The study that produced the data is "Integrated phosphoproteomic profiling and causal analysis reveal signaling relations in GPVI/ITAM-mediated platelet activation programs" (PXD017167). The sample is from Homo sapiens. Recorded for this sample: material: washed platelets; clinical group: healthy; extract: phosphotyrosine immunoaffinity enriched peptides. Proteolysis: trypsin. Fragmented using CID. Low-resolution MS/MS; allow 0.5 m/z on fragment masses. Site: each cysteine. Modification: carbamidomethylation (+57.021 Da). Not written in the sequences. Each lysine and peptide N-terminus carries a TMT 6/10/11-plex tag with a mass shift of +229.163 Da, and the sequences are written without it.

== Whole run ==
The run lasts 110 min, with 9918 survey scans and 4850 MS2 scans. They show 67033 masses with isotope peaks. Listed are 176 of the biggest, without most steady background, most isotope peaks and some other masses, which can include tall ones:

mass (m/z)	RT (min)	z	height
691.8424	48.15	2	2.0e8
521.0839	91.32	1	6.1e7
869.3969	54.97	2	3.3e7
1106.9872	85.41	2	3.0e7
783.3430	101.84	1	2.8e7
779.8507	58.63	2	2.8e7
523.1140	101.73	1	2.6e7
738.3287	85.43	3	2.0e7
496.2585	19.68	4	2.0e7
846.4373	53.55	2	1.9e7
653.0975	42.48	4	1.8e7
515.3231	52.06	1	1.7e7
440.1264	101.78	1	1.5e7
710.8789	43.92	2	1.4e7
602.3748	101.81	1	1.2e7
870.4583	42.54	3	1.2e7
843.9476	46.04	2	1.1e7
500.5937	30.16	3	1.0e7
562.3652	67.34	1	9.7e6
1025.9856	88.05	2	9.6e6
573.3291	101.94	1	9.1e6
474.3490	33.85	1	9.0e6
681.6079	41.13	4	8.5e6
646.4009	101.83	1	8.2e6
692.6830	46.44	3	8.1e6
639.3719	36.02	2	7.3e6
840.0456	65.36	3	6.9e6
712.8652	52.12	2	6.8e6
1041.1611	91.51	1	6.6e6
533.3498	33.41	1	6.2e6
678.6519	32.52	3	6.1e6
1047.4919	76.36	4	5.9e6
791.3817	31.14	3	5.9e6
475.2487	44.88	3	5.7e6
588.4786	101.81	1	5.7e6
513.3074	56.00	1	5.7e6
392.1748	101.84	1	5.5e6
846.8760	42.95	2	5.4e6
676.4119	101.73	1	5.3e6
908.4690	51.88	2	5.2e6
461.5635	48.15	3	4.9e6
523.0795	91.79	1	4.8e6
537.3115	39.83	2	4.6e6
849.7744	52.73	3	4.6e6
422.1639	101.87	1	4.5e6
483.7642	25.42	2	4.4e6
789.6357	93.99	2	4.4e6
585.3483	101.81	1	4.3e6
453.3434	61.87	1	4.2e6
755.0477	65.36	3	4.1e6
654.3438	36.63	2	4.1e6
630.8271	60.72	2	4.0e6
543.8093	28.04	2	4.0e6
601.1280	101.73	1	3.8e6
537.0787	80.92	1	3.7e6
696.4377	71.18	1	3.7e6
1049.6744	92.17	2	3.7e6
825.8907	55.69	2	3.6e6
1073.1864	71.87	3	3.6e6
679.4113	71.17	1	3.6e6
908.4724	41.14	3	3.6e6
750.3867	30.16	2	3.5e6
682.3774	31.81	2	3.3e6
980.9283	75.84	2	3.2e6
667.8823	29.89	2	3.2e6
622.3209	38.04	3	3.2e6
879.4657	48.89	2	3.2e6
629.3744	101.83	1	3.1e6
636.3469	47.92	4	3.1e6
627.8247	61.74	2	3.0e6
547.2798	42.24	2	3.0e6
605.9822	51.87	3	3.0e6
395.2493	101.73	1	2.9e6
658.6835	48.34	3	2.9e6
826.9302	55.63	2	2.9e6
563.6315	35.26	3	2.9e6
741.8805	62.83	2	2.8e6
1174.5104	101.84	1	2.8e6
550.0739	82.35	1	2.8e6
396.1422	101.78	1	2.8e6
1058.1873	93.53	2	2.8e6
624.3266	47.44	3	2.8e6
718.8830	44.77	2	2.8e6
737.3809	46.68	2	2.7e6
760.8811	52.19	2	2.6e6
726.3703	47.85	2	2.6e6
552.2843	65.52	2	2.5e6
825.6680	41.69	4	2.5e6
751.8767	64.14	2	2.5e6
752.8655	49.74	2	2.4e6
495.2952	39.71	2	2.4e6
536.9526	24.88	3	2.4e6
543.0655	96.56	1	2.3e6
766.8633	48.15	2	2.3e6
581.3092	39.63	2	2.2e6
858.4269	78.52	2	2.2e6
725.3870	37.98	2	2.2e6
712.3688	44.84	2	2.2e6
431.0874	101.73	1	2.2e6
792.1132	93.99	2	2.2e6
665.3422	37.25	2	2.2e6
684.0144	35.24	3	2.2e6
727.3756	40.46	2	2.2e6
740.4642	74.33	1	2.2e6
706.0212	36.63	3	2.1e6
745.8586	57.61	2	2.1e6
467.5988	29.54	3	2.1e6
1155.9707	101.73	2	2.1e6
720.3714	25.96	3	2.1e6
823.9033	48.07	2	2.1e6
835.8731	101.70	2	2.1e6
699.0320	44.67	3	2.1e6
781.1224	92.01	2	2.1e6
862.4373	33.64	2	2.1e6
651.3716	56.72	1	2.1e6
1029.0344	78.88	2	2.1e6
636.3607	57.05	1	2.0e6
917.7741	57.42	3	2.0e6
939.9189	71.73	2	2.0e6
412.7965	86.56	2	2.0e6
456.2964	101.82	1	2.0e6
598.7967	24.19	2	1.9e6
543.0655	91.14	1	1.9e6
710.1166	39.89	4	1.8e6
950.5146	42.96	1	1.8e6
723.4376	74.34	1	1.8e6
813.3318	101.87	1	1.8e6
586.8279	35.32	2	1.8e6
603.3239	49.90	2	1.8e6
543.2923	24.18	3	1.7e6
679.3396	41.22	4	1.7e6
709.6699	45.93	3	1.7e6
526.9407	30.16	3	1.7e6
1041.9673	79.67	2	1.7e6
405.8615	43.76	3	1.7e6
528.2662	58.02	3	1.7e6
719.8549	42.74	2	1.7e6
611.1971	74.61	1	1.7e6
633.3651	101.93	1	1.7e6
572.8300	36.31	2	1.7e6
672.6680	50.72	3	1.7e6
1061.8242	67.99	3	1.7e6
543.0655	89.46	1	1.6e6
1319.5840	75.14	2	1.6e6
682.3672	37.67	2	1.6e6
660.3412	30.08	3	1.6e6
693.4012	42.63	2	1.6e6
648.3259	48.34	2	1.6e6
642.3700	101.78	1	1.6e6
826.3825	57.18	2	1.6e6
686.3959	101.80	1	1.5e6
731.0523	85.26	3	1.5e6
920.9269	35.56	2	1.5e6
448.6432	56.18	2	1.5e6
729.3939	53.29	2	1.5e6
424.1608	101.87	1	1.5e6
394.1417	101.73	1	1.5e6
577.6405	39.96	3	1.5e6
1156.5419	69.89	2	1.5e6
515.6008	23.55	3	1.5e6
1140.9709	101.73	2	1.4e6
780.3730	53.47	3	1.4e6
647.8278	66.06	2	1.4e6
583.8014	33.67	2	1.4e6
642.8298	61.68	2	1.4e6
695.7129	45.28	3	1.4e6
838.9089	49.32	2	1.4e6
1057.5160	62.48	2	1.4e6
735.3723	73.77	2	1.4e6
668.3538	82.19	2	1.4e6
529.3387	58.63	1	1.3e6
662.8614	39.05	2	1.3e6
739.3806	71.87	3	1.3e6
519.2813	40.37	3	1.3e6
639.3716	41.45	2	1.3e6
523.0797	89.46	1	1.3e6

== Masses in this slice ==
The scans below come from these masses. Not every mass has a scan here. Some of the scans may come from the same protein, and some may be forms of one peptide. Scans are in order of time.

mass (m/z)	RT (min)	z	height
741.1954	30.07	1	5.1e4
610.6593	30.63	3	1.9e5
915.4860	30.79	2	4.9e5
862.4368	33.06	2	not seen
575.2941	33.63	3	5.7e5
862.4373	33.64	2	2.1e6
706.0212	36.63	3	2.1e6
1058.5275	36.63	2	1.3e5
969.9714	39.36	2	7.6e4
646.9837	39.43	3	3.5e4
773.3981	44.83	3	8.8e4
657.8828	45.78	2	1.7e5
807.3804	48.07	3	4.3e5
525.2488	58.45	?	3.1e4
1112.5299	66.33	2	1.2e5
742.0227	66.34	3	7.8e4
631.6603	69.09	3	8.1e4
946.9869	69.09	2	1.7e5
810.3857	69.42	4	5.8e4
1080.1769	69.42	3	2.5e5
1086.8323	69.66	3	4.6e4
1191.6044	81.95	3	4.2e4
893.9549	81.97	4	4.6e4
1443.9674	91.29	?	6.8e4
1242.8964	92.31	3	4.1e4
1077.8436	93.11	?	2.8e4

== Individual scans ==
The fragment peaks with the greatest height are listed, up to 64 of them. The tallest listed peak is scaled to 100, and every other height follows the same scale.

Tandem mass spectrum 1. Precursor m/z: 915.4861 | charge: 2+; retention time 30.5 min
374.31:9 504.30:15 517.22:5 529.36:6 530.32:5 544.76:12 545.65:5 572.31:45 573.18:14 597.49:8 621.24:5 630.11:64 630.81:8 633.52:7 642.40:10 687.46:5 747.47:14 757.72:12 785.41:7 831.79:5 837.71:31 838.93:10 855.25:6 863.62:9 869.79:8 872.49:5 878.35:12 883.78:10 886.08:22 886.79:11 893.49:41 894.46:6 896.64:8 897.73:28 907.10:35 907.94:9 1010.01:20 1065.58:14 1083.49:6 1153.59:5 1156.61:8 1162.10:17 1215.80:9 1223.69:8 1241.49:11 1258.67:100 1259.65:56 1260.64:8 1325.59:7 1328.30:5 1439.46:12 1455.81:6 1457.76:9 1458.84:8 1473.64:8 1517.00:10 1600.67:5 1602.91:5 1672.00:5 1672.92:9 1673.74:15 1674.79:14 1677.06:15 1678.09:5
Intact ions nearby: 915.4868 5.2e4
Peak labels:
504.30 y(2)
633.52 y(3)
747.47 y(4)
1258.67 y(9)
630.11 y(9)^2
757.72 y(12)^2
374.31 b(2)
572.31 b(4)
1083.49 b(9)
1065.58 b(9)-H2O
573.18 b(4) M+1
1259.65 y(9) M+1
Ranked matches:
1) SGPTPPTSENEQK: 98%
From: FYN-binding protein 1 (FYB1, O15117)

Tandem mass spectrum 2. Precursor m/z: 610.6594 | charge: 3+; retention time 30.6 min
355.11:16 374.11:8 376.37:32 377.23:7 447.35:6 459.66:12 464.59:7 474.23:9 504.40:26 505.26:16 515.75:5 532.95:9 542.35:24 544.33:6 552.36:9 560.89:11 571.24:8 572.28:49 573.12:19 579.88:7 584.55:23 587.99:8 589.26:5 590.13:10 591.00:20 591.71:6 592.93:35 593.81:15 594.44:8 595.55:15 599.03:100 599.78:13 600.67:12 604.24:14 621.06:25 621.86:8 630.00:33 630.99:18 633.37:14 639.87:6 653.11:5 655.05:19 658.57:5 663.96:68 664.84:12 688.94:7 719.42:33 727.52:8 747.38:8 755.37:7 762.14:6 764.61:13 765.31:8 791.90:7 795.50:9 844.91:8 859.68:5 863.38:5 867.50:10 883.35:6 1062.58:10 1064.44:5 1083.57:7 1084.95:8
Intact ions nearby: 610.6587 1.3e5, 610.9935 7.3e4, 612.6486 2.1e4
The same neutral mass as scan 1, at another charge and at about the same time. The peaks in common include that scan's b(2), b(4), b(9), y(2), y(3), y(4) and y(9)^2.
Peak labels:
376.37 y(1)
504.40 y(2)
633.37 y(3)
747.38 y(4)
1064.44 y(7)
532.95 y(7)^2
630.00 y(9)^2
374.11 b(2)
572.28 b(4)
867.50 b(7)
1083.57 b(9)
542.35 b(9)^2
599.03 b(10)^2
663.96 b(11)^2
655.05 b(11)-H2O^2
377.23 y(1) M+1
573.12 b(4) M+1
Ranked matches:
1) SGPTPPTSENEQK: 99%
From: FYN-binding protein 1 (FYB1, O15117)

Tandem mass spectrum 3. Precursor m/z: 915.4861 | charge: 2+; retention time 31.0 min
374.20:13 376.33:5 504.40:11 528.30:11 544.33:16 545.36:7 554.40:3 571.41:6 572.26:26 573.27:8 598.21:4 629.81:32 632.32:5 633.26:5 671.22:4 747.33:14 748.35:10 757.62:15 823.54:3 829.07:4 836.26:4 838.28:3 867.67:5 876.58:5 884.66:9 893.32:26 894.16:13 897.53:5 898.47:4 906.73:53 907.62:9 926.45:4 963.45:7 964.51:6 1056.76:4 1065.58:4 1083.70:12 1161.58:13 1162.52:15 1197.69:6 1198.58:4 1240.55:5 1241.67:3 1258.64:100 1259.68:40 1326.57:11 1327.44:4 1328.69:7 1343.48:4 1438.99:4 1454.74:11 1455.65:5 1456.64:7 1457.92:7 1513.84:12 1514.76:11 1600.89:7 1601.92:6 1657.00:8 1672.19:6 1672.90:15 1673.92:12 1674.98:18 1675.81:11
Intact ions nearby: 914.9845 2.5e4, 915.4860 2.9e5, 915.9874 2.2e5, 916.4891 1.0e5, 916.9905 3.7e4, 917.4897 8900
The same precursor as scan 1. Recurring here: that scan's b(4), b(9), y(2), y(3), y(4), y(9), y(9)^2 and y(12)^2.
Peak labels:
376.33 y(1)
504.40 y(2)
633.26 y(3)
747.33 y(4)
876.58 y(5)
963.45 y(6)
1161.58 y(8)
1258.64 y(9)
629.81 y(9)^2
1456.64 y(11)
1513.84 y(12)
757.62 y(12)^2
374.20 b(2)
572.26 b(4)
867.67 b(7)
1083.70 b(9)
1197.69 b(10)
1326.57 b(11)
1454.74 b(12)
1240.55 y(9)-H2O
554.40 b(4)-H2O
1065.58 b(9)-H2O
544.33 a(4)
926.45 a(8)
906.73 p-H2O^2
573.27 b(4) M+1
964.51 y(6) M+1
1198.58 b(10) M+1
1259.68 y(9) M+1
1327.44 b(11) M+1
1455.65 b(12) M+1
1514.76 y(12) M+1
Ranked matches:
1) SGPTPPTSENEQK: 99%
From: FYN-binding protein 1 (FYB1, O15117)

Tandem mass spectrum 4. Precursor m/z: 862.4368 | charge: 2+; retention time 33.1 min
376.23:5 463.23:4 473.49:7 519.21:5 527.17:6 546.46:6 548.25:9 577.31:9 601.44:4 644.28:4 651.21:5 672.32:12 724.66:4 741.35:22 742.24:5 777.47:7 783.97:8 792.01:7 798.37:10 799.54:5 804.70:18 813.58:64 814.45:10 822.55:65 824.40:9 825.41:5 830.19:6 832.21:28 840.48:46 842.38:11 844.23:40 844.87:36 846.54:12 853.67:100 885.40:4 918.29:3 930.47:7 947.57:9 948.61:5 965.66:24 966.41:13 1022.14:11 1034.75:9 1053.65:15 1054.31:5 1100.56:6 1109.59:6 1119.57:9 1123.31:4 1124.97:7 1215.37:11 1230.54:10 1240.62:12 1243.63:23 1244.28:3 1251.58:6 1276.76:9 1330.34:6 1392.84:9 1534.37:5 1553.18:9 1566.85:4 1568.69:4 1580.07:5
Peak labels:
376.23 y(1)
463.23 y(2)
777.47 y(5)
965.66 y(7)
1251.58 y(10)
601.44 b(2)
672.32 b(3)
846.54 y(6)-H2O
741.35 b(4)-H2O
842.38 b(5)-H2O
930.47 b(6)-NH3
1243.63 b(9)-H2O
644.28 a(3)
947.57 b(6) or y(7)-H2O
853.67 p-H2O^2
Ranked matches:
1) Y(+79.97)QASTSNTVSK: 95%
From: Caveolae-associated protein 2 (CAVIN2, O95810)

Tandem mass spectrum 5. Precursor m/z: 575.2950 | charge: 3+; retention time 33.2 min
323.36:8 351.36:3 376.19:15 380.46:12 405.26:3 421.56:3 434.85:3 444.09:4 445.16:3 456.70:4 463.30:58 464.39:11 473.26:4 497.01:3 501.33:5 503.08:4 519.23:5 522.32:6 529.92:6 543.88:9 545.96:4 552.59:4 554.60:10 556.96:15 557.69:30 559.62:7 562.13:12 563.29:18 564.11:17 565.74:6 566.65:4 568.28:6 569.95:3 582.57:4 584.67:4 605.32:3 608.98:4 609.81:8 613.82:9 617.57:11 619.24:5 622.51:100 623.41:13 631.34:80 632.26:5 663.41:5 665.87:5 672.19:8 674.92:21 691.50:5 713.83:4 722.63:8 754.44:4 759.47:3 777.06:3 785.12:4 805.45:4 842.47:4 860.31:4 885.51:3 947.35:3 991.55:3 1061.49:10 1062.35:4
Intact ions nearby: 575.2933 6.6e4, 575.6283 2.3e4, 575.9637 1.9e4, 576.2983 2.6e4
The same neutral mass as scan 4, in a different charge state and at about the same time. The peaks in common include that scan's b(3), y(1) and y(2).
Peak labels:
376.19 y(1)
463.30 y(2)
663.41 y(4)
473.26 b(1)
672.19 b(3)
860.31 b(5)
947.35 b(6)
1061.49 b(7)
631.34 b(9)^2
674.92 b(10)^2
622.51 b(9)-H2O^2
562.13 y(3) or y(9)^2
464.39 y(2) M+1
1062.35 b(7) M+1
Ranked matches:
1) Y(+79.97)QASTSNTVSK: 98%
From: Caveolae-associated protein 2 (CAVIN2, O95810)

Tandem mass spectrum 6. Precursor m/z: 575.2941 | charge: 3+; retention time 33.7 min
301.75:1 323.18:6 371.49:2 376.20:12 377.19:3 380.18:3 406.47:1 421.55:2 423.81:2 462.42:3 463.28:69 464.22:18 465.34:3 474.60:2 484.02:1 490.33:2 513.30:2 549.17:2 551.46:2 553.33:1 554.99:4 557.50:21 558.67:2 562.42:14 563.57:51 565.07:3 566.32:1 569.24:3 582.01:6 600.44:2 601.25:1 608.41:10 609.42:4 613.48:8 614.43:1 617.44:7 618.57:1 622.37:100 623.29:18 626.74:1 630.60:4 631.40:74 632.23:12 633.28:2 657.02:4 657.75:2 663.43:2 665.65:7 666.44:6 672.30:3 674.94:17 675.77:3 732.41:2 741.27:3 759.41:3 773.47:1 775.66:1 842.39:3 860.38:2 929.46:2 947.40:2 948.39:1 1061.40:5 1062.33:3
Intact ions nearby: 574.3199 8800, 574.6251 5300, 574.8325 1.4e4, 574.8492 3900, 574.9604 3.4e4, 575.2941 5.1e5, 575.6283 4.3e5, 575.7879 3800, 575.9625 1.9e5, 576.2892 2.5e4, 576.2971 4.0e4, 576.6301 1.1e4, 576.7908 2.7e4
Same neutral mass as scan 4, in a different charge state. The peaks in common include that scan's b(3), y(1) and y(2).
Peak labels:
376.20 y(1)
463.28 y(2)
672.30 b(3)
860.38 b(5)
947.40 b(6)
1061.40 b(7)
582.01 b(8)^2
631.40 b(9)^2
674.94 b(10)^2
741.27 b(4)-H2O
842.39 b(5)-H2O
929.46 b(6)-H2O
622.37 b(9)-H2O^2
562.42 y(3) or y(9)^2
377.19 y(1) M+1
464.22 y(2) M+1
948.39 b(6) M+1
1062.33 b(7) M+1
Ranked matches:
1) Y(+79.97)QASTSNTVSK: 99%
From: Caveolae-associated protein 2 (CAVIN2, O95810)

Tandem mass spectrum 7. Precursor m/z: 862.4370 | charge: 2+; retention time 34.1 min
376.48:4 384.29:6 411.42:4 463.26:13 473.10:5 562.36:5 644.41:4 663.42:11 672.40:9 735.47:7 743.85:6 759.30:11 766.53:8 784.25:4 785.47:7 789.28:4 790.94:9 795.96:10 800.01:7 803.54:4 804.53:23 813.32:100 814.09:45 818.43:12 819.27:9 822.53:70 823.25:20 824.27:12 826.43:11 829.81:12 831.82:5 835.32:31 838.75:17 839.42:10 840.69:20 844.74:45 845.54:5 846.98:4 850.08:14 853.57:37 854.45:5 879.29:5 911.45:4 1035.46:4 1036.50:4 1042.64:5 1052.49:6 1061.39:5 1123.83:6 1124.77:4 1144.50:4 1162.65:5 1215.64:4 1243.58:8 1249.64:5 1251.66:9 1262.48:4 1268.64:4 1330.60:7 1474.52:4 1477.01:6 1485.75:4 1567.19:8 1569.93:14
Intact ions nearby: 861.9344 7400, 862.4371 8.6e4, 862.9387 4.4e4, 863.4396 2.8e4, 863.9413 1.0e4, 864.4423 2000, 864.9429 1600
Same precursor as scan 4. Recurring here: that scan's b(3), y(2) and y(10).
Peak labels:
463.26 y(2)
562.36 y(3)
663.42 y(4)
1052.49 y(8)
1251.66 y(10)
473.10 b(1)
672.40 b(3)
759.30 b(4)
1061.39 b(7)
1035.46 y(8)-NH3
1144.50 b(8)-H2O
1243.58 b(9)-H2O
1330.60 b(10)-H2O
644.41 a(3)
853.57 p-H2O^2
Ranked matches:
1) Y(+79.97)QASTSNTVSK: 99%
From: Caveolae-associated protein 2 (CAVIN2, O95810)

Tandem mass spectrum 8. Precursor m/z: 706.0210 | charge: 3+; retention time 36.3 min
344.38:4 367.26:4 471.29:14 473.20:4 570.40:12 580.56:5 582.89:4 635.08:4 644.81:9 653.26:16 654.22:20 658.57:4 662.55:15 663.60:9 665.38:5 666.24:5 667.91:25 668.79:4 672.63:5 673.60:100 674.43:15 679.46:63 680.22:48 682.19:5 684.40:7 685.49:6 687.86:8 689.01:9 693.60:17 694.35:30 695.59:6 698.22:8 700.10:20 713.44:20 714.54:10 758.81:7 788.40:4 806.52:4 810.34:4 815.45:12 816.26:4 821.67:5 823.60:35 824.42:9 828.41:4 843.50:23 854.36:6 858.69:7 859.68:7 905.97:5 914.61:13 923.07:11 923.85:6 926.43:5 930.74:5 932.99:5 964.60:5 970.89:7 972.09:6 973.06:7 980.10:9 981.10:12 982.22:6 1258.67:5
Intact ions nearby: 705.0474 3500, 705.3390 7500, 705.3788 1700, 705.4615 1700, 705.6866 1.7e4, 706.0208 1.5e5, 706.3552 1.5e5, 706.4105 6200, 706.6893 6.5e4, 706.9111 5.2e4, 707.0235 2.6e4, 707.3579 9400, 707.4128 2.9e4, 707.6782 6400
Peak labels:
471.29 y(4)
713.44 y(6)
828.41 y(7)
644.81 b(6)^2
758.81 b(8)^2
823.60 b(9)^2
923.07 b(11)^2
693.60 b(7)-H2O^2
700.10 p-H2O^3
714.54 y(6) M+1
Ranked matches:
1) KQSNY(+79.97)EDLEAQPR: 98%
From: Solute carrier family 35 member D3 (SLC35D3, Q5M8T2)

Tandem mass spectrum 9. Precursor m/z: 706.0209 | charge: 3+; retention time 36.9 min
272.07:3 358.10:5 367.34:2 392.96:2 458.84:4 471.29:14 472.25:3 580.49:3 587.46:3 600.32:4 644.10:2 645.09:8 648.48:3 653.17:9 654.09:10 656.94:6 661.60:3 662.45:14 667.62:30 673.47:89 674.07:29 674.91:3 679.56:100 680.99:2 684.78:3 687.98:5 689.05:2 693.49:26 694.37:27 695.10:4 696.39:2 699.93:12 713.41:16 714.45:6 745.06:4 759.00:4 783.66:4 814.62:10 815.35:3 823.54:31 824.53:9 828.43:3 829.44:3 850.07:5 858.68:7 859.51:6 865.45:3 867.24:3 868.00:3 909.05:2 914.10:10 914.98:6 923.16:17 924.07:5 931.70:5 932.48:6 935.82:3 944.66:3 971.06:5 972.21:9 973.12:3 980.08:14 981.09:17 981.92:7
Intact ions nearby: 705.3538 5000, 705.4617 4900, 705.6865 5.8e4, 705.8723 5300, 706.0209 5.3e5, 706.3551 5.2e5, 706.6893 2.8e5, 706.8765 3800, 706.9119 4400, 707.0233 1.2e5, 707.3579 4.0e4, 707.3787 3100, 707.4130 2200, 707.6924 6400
Same precursor as scan 8. The peaks in common include that scan's b(6)^2, b(8)^2, b(9)^2, b(11)^2, y(4), y(6) and y(7).
Peak labels:
272.07 y(2)
471.29 y(4)
600.32 y(5)
713.41 y(6)
828.43 y(7)
587.46 b(1)
645.09 b(6)^2
759.00 b(8)^2
823.54 b(9)^2
923.16 b(11)^2
693.49 b(7)-H2O^2
814.62 b(9)-H2O^2
914.10 b(11)-H2O^2
472.25 y(4) M+1
714.45 y(6) M+1
Ranked matches:
1) KQSNY(+79.97)EDLEAQPR: 98%
From: Solute carrier family 35 member D3 (SLC35D3, Q5M8T2)

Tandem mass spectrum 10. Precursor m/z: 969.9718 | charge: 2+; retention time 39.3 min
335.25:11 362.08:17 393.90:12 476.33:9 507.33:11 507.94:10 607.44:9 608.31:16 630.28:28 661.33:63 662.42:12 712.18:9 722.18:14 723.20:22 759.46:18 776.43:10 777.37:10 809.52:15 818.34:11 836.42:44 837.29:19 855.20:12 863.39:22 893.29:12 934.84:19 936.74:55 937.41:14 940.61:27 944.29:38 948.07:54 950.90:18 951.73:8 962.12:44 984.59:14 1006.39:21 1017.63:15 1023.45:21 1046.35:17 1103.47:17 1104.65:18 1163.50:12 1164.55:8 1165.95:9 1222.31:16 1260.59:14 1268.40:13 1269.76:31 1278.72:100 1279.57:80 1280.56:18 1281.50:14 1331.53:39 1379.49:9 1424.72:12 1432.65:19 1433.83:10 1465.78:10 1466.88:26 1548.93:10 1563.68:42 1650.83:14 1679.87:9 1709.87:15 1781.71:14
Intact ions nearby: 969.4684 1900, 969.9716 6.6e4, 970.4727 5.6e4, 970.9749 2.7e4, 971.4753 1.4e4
Peak labels:
661.33 y(6)
776.43 y(7)
1006.39 y(9)
1103.47 y(10)
1331.53 y(13)
1432.65 y(14)
507.33 b(2)
608.31 b(3)
836.42 b(6)
1163.50 b(9)
1278.72 b(10)
1563.68 b(13)
818.34 b(6)-H2O
1260.59 b(10)-H2O
662.42 y(6) M+1
837.29 b(6) M+1
1164.55 b(9) M+1
1279.57 b(10) M+1
1433.83 y(14) M+1
Ranked matches:
1) YNTGGNPTEDVSVNSR: 99%
From: FYN-binding protein 1 (FYB1, O15117)

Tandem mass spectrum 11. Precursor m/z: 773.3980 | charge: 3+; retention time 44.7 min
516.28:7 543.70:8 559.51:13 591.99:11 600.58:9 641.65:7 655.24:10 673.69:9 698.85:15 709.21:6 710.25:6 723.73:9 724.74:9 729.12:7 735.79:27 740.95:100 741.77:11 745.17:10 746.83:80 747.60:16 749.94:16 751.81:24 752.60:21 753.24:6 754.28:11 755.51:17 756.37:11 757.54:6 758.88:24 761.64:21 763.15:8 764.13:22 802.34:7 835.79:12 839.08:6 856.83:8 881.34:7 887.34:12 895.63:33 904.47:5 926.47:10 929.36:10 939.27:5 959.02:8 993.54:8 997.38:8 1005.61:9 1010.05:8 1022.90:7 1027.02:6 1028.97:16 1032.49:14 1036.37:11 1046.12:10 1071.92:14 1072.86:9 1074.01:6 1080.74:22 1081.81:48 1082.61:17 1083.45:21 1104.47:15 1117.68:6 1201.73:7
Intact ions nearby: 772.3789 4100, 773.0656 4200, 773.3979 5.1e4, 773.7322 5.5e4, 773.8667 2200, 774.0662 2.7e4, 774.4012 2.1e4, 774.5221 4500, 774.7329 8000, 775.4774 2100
Peak labels:
1117.68 y(9)
559.51 y(9)^2
673.69 y(11)^2
1201.73 b(8)
895.63 b(12)^2
993.54 b(14)^2
Ranked matches:
1) EY(+79.97)VNASEVSSGKPVSAR: 80%
2) EYVNAS(+79.97)EVSSGKPVSAR: 10%
The doubt is over which residue is modified.
From: Zinc finger protein 185 (ZNF185, O15231)

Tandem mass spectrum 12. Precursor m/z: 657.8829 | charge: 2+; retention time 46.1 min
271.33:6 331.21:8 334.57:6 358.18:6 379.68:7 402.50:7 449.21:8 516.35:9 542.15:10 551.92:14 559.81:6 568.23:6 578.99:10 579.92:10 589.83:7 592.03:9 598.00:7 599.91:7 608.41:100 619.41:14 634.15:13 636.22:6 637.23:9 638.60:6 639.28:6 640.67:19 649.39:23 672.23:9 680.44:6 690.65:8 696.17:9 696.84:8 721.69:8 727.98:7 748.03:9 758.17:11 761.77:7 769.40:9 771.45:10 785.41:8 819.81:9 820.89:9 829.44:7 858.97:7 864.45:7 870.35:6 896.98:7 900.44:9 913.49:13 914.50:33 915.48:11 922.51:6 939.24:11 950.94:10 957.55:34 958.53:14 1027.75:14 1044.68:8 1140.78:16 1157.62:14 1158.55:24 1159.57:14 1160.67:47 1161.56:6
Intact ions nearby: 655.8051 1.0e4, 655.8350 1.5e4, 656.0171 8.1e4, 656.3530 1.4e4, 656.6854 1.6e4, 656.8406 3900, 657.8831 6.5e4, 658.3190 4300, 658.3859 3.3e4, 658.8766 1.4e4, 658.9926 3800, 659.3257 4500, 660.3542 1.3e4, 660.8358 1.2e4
Peak labels:
771.45 y(6)
900.44 y(7)
957.55 y(8)
358.18 b(1)
672.23 b(4)
785.41 b(5)
914.50 b(6)
1027.75 b(7)
1140.78 b(8)
271.33 y(2)-NH3
516.35 a(3)
915.48 b(6) M+1
958.53 y(8) M+1
Ranked matches:
1) QGEQIEIIR: 99%
From: FYN-binding protein 1 (FYB1, O15117)

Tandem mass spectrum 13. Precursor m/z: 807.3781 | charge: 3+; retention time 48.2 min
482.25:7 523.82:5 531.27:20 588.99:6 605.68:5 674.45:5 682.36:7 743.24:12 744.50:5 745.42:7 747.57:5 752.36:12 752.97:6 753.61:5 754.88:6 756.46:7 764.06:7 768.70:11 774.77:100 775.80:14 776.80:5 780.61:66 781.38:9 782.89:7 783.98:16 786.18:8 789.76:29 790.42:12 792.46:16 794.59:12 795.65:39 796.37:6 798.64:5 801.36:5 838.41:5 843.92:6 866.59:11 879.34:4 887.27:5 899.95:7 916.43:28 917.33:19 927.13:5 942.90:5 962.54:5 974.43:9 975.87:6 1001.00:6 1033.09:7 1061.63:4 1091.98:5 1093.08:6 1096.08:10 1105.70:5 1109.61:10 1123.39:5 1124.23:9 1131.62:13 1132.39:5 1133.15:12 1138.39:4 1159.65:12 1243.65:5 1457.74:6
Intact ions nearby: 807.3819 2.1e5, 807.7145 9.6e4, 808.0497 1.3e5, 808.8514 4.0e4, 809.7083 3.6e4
Peak labels:
962.54 y(8)
1061.63 y(9)
531.27 y(9)^2
588.99 y(10)^2
752.36 y(13)^2
866.59 y(16)^2
974.43 y(18)^2
745.42 b(4)
916.43 b(6)
1243.65 b(9)
1457.74 b(11)
879.34 b(14)^2
1001.00 b(16)^2
1159.65 y(10)-NH3
917.33 b(6) M+1
Ranked matches:
1) Y(+79.97)NTGGNPTEDVSVNSRPFR as its M+1 isotope: 95%
From: FYN-binding protein 1 (FYB1, O15117)

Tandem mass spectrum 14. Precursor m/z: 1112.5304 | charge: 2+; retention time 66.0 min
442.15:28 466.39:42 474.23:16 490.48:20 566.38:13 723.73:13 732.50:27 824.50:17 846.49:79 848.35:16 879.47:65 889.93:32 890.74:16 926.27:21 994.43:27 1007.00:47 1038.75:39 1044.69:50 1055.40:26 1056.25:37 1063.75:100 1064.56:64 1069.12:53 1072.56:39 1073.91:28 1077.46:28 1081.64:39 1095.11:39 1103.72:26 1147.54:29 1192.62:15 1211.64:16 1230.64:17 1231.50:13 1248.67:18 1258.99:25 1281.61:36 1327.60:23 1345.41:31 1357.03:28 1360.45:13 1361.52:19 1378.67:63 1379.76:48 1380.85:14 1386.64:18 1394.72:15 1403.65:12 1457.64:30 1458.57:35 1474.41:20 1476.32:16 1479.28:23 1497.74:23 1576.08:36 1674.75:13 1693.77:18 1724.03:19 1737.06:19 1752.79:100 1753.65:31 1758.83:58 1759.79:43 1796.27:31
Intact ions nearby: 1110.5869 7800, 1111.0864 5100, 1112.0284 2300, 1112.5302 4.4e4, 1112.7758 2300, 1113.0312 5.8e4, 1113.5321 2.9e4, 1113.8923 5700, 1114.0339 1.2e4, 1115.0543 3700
Peak labels:
466.39 y(4)
879.47 y(7)
994.43 y(8)
1281.61 y(11)
1378.67 y(12)
1752.79 y(15)
732.50 b(4)
846.49 b(5)
1230.64 b(9)
1758.83 b(13)
1192.62 y(10)-H2O
1327.60 b(10)-H2O
1103.72 p-H2O^2
1231.50 b(9) M+1
1379.76 y(12) M+1
1753.65 y(15) M+1
1759.79 b(13) M+1
Ranked matches:
1) ELPYNPATDDY(+79.97)AVPPPR: 90%
From: Docking protein 1 (DOK1, Q99704)

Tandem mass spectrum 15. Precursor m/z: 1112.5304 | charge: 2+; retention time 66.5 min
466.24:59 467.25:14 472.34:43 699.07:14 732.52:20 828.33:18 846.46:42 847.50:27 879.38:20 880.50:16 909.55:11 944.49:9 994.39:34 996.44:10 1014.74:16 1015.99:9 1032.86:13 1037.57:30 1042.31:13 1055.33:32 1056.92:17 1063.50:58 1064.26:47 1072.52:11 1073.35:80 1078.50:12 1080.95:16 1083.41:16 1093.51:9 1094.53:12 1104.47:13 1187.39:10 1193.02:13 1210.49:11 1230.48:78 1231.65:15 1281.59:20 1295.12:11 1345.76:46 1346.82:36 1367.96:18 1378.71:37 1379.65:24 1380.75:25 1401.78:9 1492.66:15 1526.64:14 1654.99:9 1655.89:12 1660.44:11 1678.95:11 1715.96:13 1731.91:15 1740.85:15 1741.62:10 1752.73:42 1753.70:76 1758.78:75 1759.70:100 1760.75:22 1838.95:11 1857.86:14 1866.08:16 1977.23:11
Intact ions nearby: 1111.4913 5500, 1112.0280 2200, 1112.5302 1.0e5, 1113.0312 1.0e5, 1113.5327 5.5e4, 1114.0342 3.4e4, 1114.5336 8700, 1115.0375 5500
The same precursor as scan 14. Recurring here: that scan's b(9), b(13), y(4), y(7), y(8), y(11), y(12) and y(15).
Peak labels:
466.24 y(4)
879.38 y(7)
994.39 y(8)
1210.49 y(10)
1281.59 y(11)
1378.71 y(12)
1492.66 y(13)
1752.73 y(15)
472.34 b(2)
732.52 b(4)
846.46 b(5)
1230.48 b(9)
1345.76 b(10)
1758.78 b(13)
996.44 b(7)-H2O
1740.85 b(13)-H2O
828.33 y(14)^2 or b(5)-H2O
467.25 y(4) M+1
847.50 b(5) M+1
1231.65 b(9) M+1
1346.82 b(10) M+1
1379.65 y(12) M+1
1759.70 b(13) M+1
Ranked matches:
1) ELPYNPATDDY(+79.97)AVPPPR: 99%
From: Docking protein 1 (DOK1, Q99704)

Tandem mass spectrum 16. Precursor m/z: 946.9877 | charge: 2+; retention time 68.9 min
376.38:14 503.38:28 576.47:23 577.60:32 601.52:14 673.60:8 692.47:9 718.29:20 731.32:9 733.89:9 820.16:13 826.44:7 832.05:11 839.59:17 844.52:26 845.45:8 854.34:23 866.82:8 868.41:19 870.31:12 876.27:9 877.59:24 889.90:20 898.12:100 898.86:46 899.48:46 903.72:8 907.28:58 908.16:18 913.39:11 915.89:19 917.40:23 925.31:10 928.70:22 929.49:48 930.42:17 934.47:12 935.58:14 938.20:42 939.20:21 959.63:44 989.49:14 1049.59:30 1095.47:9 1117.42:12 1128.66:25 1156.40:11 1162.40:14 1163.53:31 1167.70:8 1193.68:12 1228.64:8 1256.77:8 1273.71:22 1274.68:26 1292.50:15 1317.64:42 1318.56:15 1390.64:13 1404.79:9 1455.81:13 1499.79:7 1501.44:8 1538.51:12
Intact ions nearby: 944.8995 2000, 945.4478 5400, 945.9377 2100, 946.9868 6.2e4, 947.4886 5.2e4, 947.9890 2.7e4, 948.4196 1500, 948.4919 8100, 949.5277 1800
Peak labels:
376.38 y(1)
576.47 y(3)
934.47 y(5)
1049.59 y(6)
1390.64 y(9)
503.38 b(3)
844.52 b(6)
959.63 b(7)
1317.64 b(9)
1404.79 b(10)
673.60 y(4)-H2O
917.40 y(5)-NH3
1274.68 y(8)-NH3
826.44 b(6)-H2O
1499.79 b(11)-H2O
938.20 p-H2O^2
845.45 b(6) M+1
1318.56 b(9) M+1
Ranked matches:
1) TTAVEIDY(+79.97)DSLK: 99%
From: FYN-binding protein 1 (FYB1, O15117)

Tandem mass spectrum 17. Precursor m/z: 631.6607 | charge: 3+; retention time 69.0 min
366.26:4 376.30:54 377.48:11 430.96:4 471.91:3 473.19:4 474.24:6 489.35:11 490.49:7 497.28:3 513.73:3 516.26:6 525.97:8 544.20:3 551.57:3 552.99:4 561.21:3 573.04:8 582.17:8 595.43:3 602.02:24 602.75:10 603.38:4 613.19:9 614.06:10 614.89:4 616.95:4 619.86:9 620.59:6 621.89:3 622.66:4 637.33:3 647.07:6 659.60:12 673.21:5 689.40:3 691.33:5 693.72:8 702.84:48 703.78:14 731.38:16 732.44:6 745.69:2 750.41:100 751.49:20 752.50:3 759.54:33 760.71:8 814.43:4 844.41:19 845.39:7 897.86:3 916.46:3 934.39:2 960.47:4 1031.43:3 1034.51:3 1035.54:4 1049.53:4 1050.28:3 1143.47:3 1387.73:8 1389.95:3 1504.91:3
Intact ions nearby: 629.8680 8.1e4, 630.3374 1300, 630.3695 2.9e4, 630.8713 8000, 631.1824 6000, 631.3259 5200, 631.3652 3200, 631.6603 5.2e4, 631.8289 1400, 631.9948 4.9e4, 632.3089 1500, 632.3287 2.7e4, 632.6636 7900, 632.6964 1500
The same neutral mass as scan 16, in a different charge state and at about the same time. Shared peaks include scan 16's b(6), y(1), y(5) and y(6).
Peak labels:
376.30 y(1)
489.35 y(2)
691.33 y(4)
934.39 y(5)
1049.53 y(6)
582.17 y(7)^2
844.41 b(6)
602.02 b(8)^2
659.60 b(9)^2
702.84 b(10)^2
759.54 b(11)^2
916.46 y(5)-H2O
693.72 b(10)-H2O^2
750.41 b(11)-H2O^2
731.38 b(5) or y(10)^2
377.48 y(1) M+1
845.39 b(6) M+1
Ranked matches:
1) TTAVEIDY(+79.97)DSLK: 99%
From: FYN-binding protein 1 (FYB1, O15117)

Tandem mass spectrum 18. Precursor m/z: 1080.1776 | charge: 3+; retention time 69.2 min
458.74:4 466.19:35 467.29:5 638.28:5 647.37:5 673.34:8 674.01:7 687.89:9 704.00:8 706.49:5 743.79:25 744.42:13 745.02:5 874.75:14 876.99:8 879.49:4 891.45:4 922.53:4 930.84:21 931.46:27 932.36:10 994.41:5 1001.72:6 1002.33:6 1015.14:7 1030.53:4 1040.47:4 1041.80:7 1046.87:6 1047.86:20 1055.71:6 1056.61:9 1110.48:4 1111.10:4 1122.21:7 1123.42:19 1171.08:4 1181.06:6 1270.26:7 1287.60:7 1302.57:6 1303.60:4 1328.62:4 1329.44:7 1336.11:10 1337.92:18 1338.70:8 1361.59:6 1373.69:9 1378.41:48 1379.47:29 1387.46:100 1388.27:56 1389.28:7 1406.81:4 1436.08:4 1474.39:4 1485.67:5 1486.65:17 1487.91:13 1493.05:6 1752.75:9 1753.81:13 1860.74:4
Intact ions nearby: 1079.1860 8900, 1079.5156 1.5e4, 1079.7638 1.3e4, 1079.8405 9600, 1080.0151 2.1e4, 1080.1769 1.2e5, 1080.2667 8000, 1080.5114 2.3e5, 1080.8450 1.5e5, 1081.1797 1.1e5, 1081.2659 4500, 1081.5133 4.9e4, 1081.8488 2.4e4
Compared with scan 14, the neutral mass is about 1014.46 Da heavier. Shared peaks include that scan's y(4), y(7), y(8), y(12) and y(15). Moved by the same mass: scan 14's b(5) to 1860.74 (b(11) here).
Peak labels:
466.19 y(4)
879.49 y(7)
994.41 y(8)
1378.41 y(12)
1752.75 y(15)
876.99 y(15)^2
1001.72 b(5)
1373.69 b(7)
1486.65 b(8)
743.79 b(8)^2
1860.74 b(11)
931.46 b(11)^2
1015.14 b(13)^2
1123.42 b(15)^2
1337.92 b(18)^2
1387.46 b(19)^2
1361.59 y(12)-NH3
1110.48 y(18)-H2O^2
1056.61 b(14)-H2O^2
1328.62 b(18)-H2O^2
467.29 y(4) M+1
1379.47 y(12) M+1
Ranked matches:
1) VKEEGY(+79.97)ELPYNPATDDY(+79.97)AVPPPR: 98%
From: Docking protein 1 (DOK1, Q99704)

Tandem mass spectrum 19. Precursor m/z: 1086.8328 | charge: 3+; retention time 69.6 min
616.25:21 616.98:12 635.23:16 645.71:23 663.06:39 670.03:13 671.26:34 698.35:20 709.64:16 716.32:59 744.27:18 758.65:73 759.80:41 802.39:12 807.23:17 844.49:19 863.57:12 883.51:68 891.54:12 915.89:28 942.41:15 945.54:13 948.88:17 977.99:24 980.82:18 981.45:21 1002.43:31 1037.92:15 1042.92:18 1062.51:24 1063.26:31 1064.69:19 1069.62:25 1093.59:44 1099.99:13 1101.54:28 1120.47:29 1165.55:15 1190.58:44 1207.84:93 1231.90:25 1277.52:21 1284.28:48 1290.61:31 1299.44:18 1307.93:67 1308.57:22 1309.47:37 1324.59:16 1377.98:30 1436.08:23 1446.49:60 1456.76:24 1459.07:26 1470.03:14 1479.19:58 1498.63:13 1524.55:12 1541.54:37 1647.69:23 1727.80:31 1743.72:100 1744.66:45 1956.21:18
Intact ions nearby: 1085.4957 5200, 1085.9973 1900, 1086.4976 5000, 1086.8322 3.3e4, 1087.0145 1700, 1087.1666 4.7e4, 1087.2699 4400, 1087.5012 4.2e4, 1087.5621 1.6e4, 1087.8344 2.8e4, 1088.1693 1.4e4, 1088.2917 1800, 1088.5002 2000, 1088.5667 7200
Peak labels:
716.32 y(7)
844.49 y(8)
1002.43 y(10)
1190.58 y(12)
709.64 y(14)^2
758.65 y(15)^2
980.82 y(18)^2
1037.92 y(19)^2
1459.07 y(27)^2
671.26 b(4)
1541.54 b(11)
1743.72 b(13)
1207.84 b(20)^2
1307.93 b(22)^2
698.35 y(7)-H2O
1498.63 y(15)-NH3
1524.55 b(11)-NH3
1069.62 b(17)-H2O^2
1744.66 b(13) M+1
Ranked matches:
1) IAPCPSQDSLY(+79.97)SDPLDSTSAQAGEGVQR: 80%
From: Docking protein 1 (DOK1, Q99704), if the peptide is right

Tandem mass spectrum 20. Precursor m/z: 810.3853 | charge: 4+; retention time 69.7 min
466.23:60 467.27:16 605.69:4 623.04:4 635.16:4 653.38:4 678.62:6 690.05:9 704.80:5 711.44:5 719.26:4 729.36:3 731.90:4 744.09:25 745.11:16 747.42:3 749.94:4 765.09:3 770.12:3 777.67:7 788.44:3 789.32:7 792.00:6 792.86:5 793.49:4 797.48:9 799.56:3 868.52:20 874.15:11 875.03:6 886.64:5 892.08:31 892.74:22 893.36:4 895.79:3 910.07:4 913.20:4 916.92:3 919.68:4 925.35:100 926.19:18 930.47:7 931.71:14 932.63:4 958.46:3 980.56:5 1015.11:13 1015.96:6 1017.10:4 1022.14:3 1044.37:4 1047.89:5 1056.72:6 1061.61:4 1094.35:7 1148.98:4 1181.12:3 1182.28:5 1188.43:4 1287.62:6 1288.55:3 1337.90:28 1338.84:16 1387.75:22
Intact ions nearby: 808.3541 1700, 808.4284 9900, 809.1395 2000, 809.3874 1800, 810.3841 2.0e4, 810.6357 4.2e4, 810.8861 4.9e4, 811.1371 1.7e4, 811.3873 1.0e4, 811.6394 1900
The same neutral mass as scan 18, at another charge and at about the same time. Recurring here: scan 18's b(8)^2, b(13)^2, b(18)^2 and y(4).
Peak labels:
466.23 y(4)
690.05 y(12)^2
744.09 b(8)^2
874.15 b(10)^2
1015.11 b(13)^2
1337.90 b(18)^2
797.48 b(3)-H2O
467.27 y(4) M+1
Ranked matches:
1) VKEEGY(+79.97)ELPYNPATDDY(+79.97)AVPPPR: 65%
2) VKEEGY(+79.97)ELPYNPAT(+79.97)DDYAVPPPR: 10%
3) VKEEGYELPY(+79.97)NPATDDY(+79.97)AVPPPR: 10%
The doubt is over which residue is modified.
From: Docking protein 1 (DOK1, Q99704)

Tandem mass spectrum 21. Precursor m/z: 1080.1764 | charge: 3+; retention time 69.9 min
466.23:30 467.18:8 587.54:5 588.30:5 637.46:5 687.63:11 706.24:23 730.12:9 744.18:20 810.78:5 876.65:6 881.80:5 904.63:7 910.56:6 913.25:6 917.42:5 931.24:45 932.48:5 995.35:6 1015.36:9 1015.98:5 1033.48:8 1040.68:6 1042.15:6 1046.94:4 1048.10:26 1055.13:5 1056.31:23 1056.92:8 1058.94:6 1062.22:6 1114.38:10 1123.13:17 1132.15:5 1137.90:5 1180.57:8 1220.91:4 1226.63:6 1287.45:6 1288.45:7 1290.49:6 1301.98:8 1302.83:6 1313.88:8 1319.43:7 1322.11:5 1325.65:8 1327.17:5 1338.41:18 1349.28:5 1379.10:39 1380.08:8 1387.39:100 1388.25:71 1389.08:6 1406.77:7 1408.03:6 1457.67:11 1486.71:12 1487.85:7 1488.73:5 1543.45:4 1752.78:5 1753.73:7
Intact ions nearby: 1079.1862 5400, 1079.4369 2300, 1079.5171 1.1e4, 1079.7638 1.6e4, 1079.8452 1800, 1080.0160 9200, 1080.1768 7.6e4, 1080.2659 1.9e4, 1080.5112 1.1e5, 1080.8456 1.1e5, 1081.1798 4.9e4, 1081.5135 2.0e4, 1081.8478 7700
Same precursor as scan 18. The peaks in common include that scan's b(8), b(8)^2, b(11)^2, b(13)^2, b(15)^2, b(19)^2, y(4) and y(15).
Peak labels:
466.23 y(4)
1752.78 y(15)
687.63 b(7)^2
1486.71 b(8)
744.18 b(8)^2
931.24 b(11)^2
1015.36 b(13)^2
1123.13 b(15)^2
1180.57 b(16)^2
1301.98 b(17)^2
1387.39 b(19)^2
1226.63 b(6)-H2O
1056.92 b(14)-H2O^2 or b(14)-NH3^2
1114.38 b(15)-H2O^2 or b(15)-NH3^2
467.18 y(4) M+1
1487.85 b(8) M+1
1753.73 y(15) M+1
Ranked matches:
1) VKEEGY(+79.97)ELPYNPATDDY(+79.97)AVPPPR: 85%
From: Docking protein 1 (DOK1, Q99704)

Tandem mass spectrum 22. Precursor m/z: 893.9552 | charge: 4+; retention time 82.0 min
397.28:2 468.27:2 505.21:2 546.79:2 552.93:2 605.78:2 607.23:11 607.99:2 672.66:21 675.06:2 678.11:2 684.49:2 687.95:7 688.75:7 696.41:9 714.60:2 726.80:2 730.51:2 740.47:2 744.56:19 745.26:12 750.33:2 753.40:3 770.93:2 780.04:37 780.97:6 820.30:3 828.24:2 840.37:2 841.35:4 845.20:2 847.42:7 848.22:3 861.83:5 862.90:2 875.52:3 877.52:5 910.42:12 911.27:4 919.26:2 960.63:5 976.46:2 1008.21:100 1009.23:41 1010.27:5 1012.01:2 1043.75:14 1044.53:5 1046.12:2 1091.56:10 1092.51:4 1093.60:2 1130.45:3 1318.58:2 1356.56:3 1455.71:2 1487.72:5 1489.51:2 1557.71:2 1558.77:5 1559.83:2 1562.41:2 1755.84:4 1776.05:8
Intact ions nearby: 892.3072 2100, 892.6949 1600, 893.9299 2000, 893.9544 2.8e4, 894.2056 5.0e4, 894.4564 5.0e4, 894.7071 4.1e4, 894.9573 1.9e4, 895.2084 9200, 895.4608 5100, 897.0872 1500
Peak labels:
910.42 y(13)^2
607.23 y(13)^3
1008.21 y(15)^2
672.66 y(15)^3
1043.75 y(16)^2
696.41 y(16)^3
684.49 b(4)
847.42 b(5)
1091.56 b(7)
1487.72 b(11)
744.56 b(11)^2
1558.77 b(12)
780.04 b(12)^2
740.47 y(4)-H2O
1356.56 b(10)-H2O
848.22 b(5) M+1
1092.51 b(7) M+1
1559.83 b(12) M+1
Ranked matches:
1) EDPIYDEPEGLAPVPPQGLY(+79.97)DLPREPK: 90%
From: Docking protein 1 (DOK1, Q99704)

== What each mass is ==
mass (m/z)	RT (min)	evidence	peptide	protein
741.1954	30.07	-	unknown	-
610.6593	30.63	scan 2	SGPTPPTSENEQK	FYB1
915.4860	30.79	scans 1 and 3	SGPTPPTSENEQK	FYB1
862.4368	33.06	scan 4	Y(+79.97)QASTSNTVSK	CAVIN2
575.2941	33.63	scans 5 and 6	Y(+79.97)QASTSNTVSK	CAVIN2
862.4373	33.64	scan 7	Y(+79.97)QASTSNTVSK	CAVIN2
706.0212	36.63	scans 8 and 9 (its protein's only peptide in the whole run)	KQSNY(+79.97)EDLEAQPR	SLC35D3 (rests on one peptide)
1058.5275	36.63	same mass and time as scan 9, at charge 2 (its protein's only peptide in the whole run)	KQSNY(+79.97)EDLEAQPR	SLC35D3 (rests on one peptide)
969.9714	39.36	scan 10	YNTGGNPTEDVSVNSR	FYB1
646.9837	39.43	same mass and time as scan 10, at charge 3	YNTGGNPTEDVSVNSR	FYB1
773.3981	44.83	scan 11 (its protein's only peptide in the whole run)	EY(+79.97)VNASEVSSGKPVSAR (site uncertain)	ZNF185 (rests on one peptide)
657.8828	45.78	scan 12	QGEQIEIIR	FYB1
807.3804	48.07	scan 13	Y(+79.97)NTGGNPTEDVSVNSRPFR as its M+1 isotope	FYB1
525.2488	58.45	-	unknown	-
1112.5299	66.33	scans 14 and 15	ELPYNPATDDY(+79.97)AVPPPR	DOK1
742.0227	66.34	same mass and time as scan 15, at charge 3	ELPYNPATDDY(+79.97)AVPPPR	DOK1
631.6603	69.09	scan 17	TTAVEIDY(+79.97)DSLK	FYB1
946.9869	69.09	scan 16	TTAVEIDY(+79.97)DSLK	FYB1
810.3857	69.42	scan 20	VKEEGY(+79.97)ELPYNPATDDY(+79.97)AVPPPR (site uncertain)	DOK1
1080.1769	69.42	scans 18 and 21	VKEEGY(+79.97)ELPYNPATDDY(+79.97)AVPPPR	DOK1
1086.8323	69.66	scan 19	IAPCPSQDSLY(+79.97)SDPLDSTSAQAGEGVQR (uncertain)	DOK1, if the peptide is right
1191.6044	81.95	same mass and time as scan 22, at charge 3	EDPIYDEPEGLAPVPPQGLY(+79.97)DLPREPK	DOK1
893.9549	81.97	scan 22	EDPIYDEPEGLAPVPPQGLY(+79.97)DLPREPK	DOK1
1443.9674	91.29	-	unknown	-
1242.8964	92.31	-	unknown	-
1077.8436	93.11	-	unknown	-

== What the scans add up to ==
- Scans 1, 2, 3, 10, 12, 13, 16 and 17: 5 peptides of FYN-binding protein 1 (FYB1, O15117). These scans cover residues 4-22, 155-167, 533-541 and 564-575 of its 783 residues.
- Scans 14, 15, 18, 20, 21 and 22: 3 peptides of Docking protein 1 (DOK1, Q99704). These scans cover residues 358-384 and 393-415 of its 481 residues. Scan 19 may belong here too.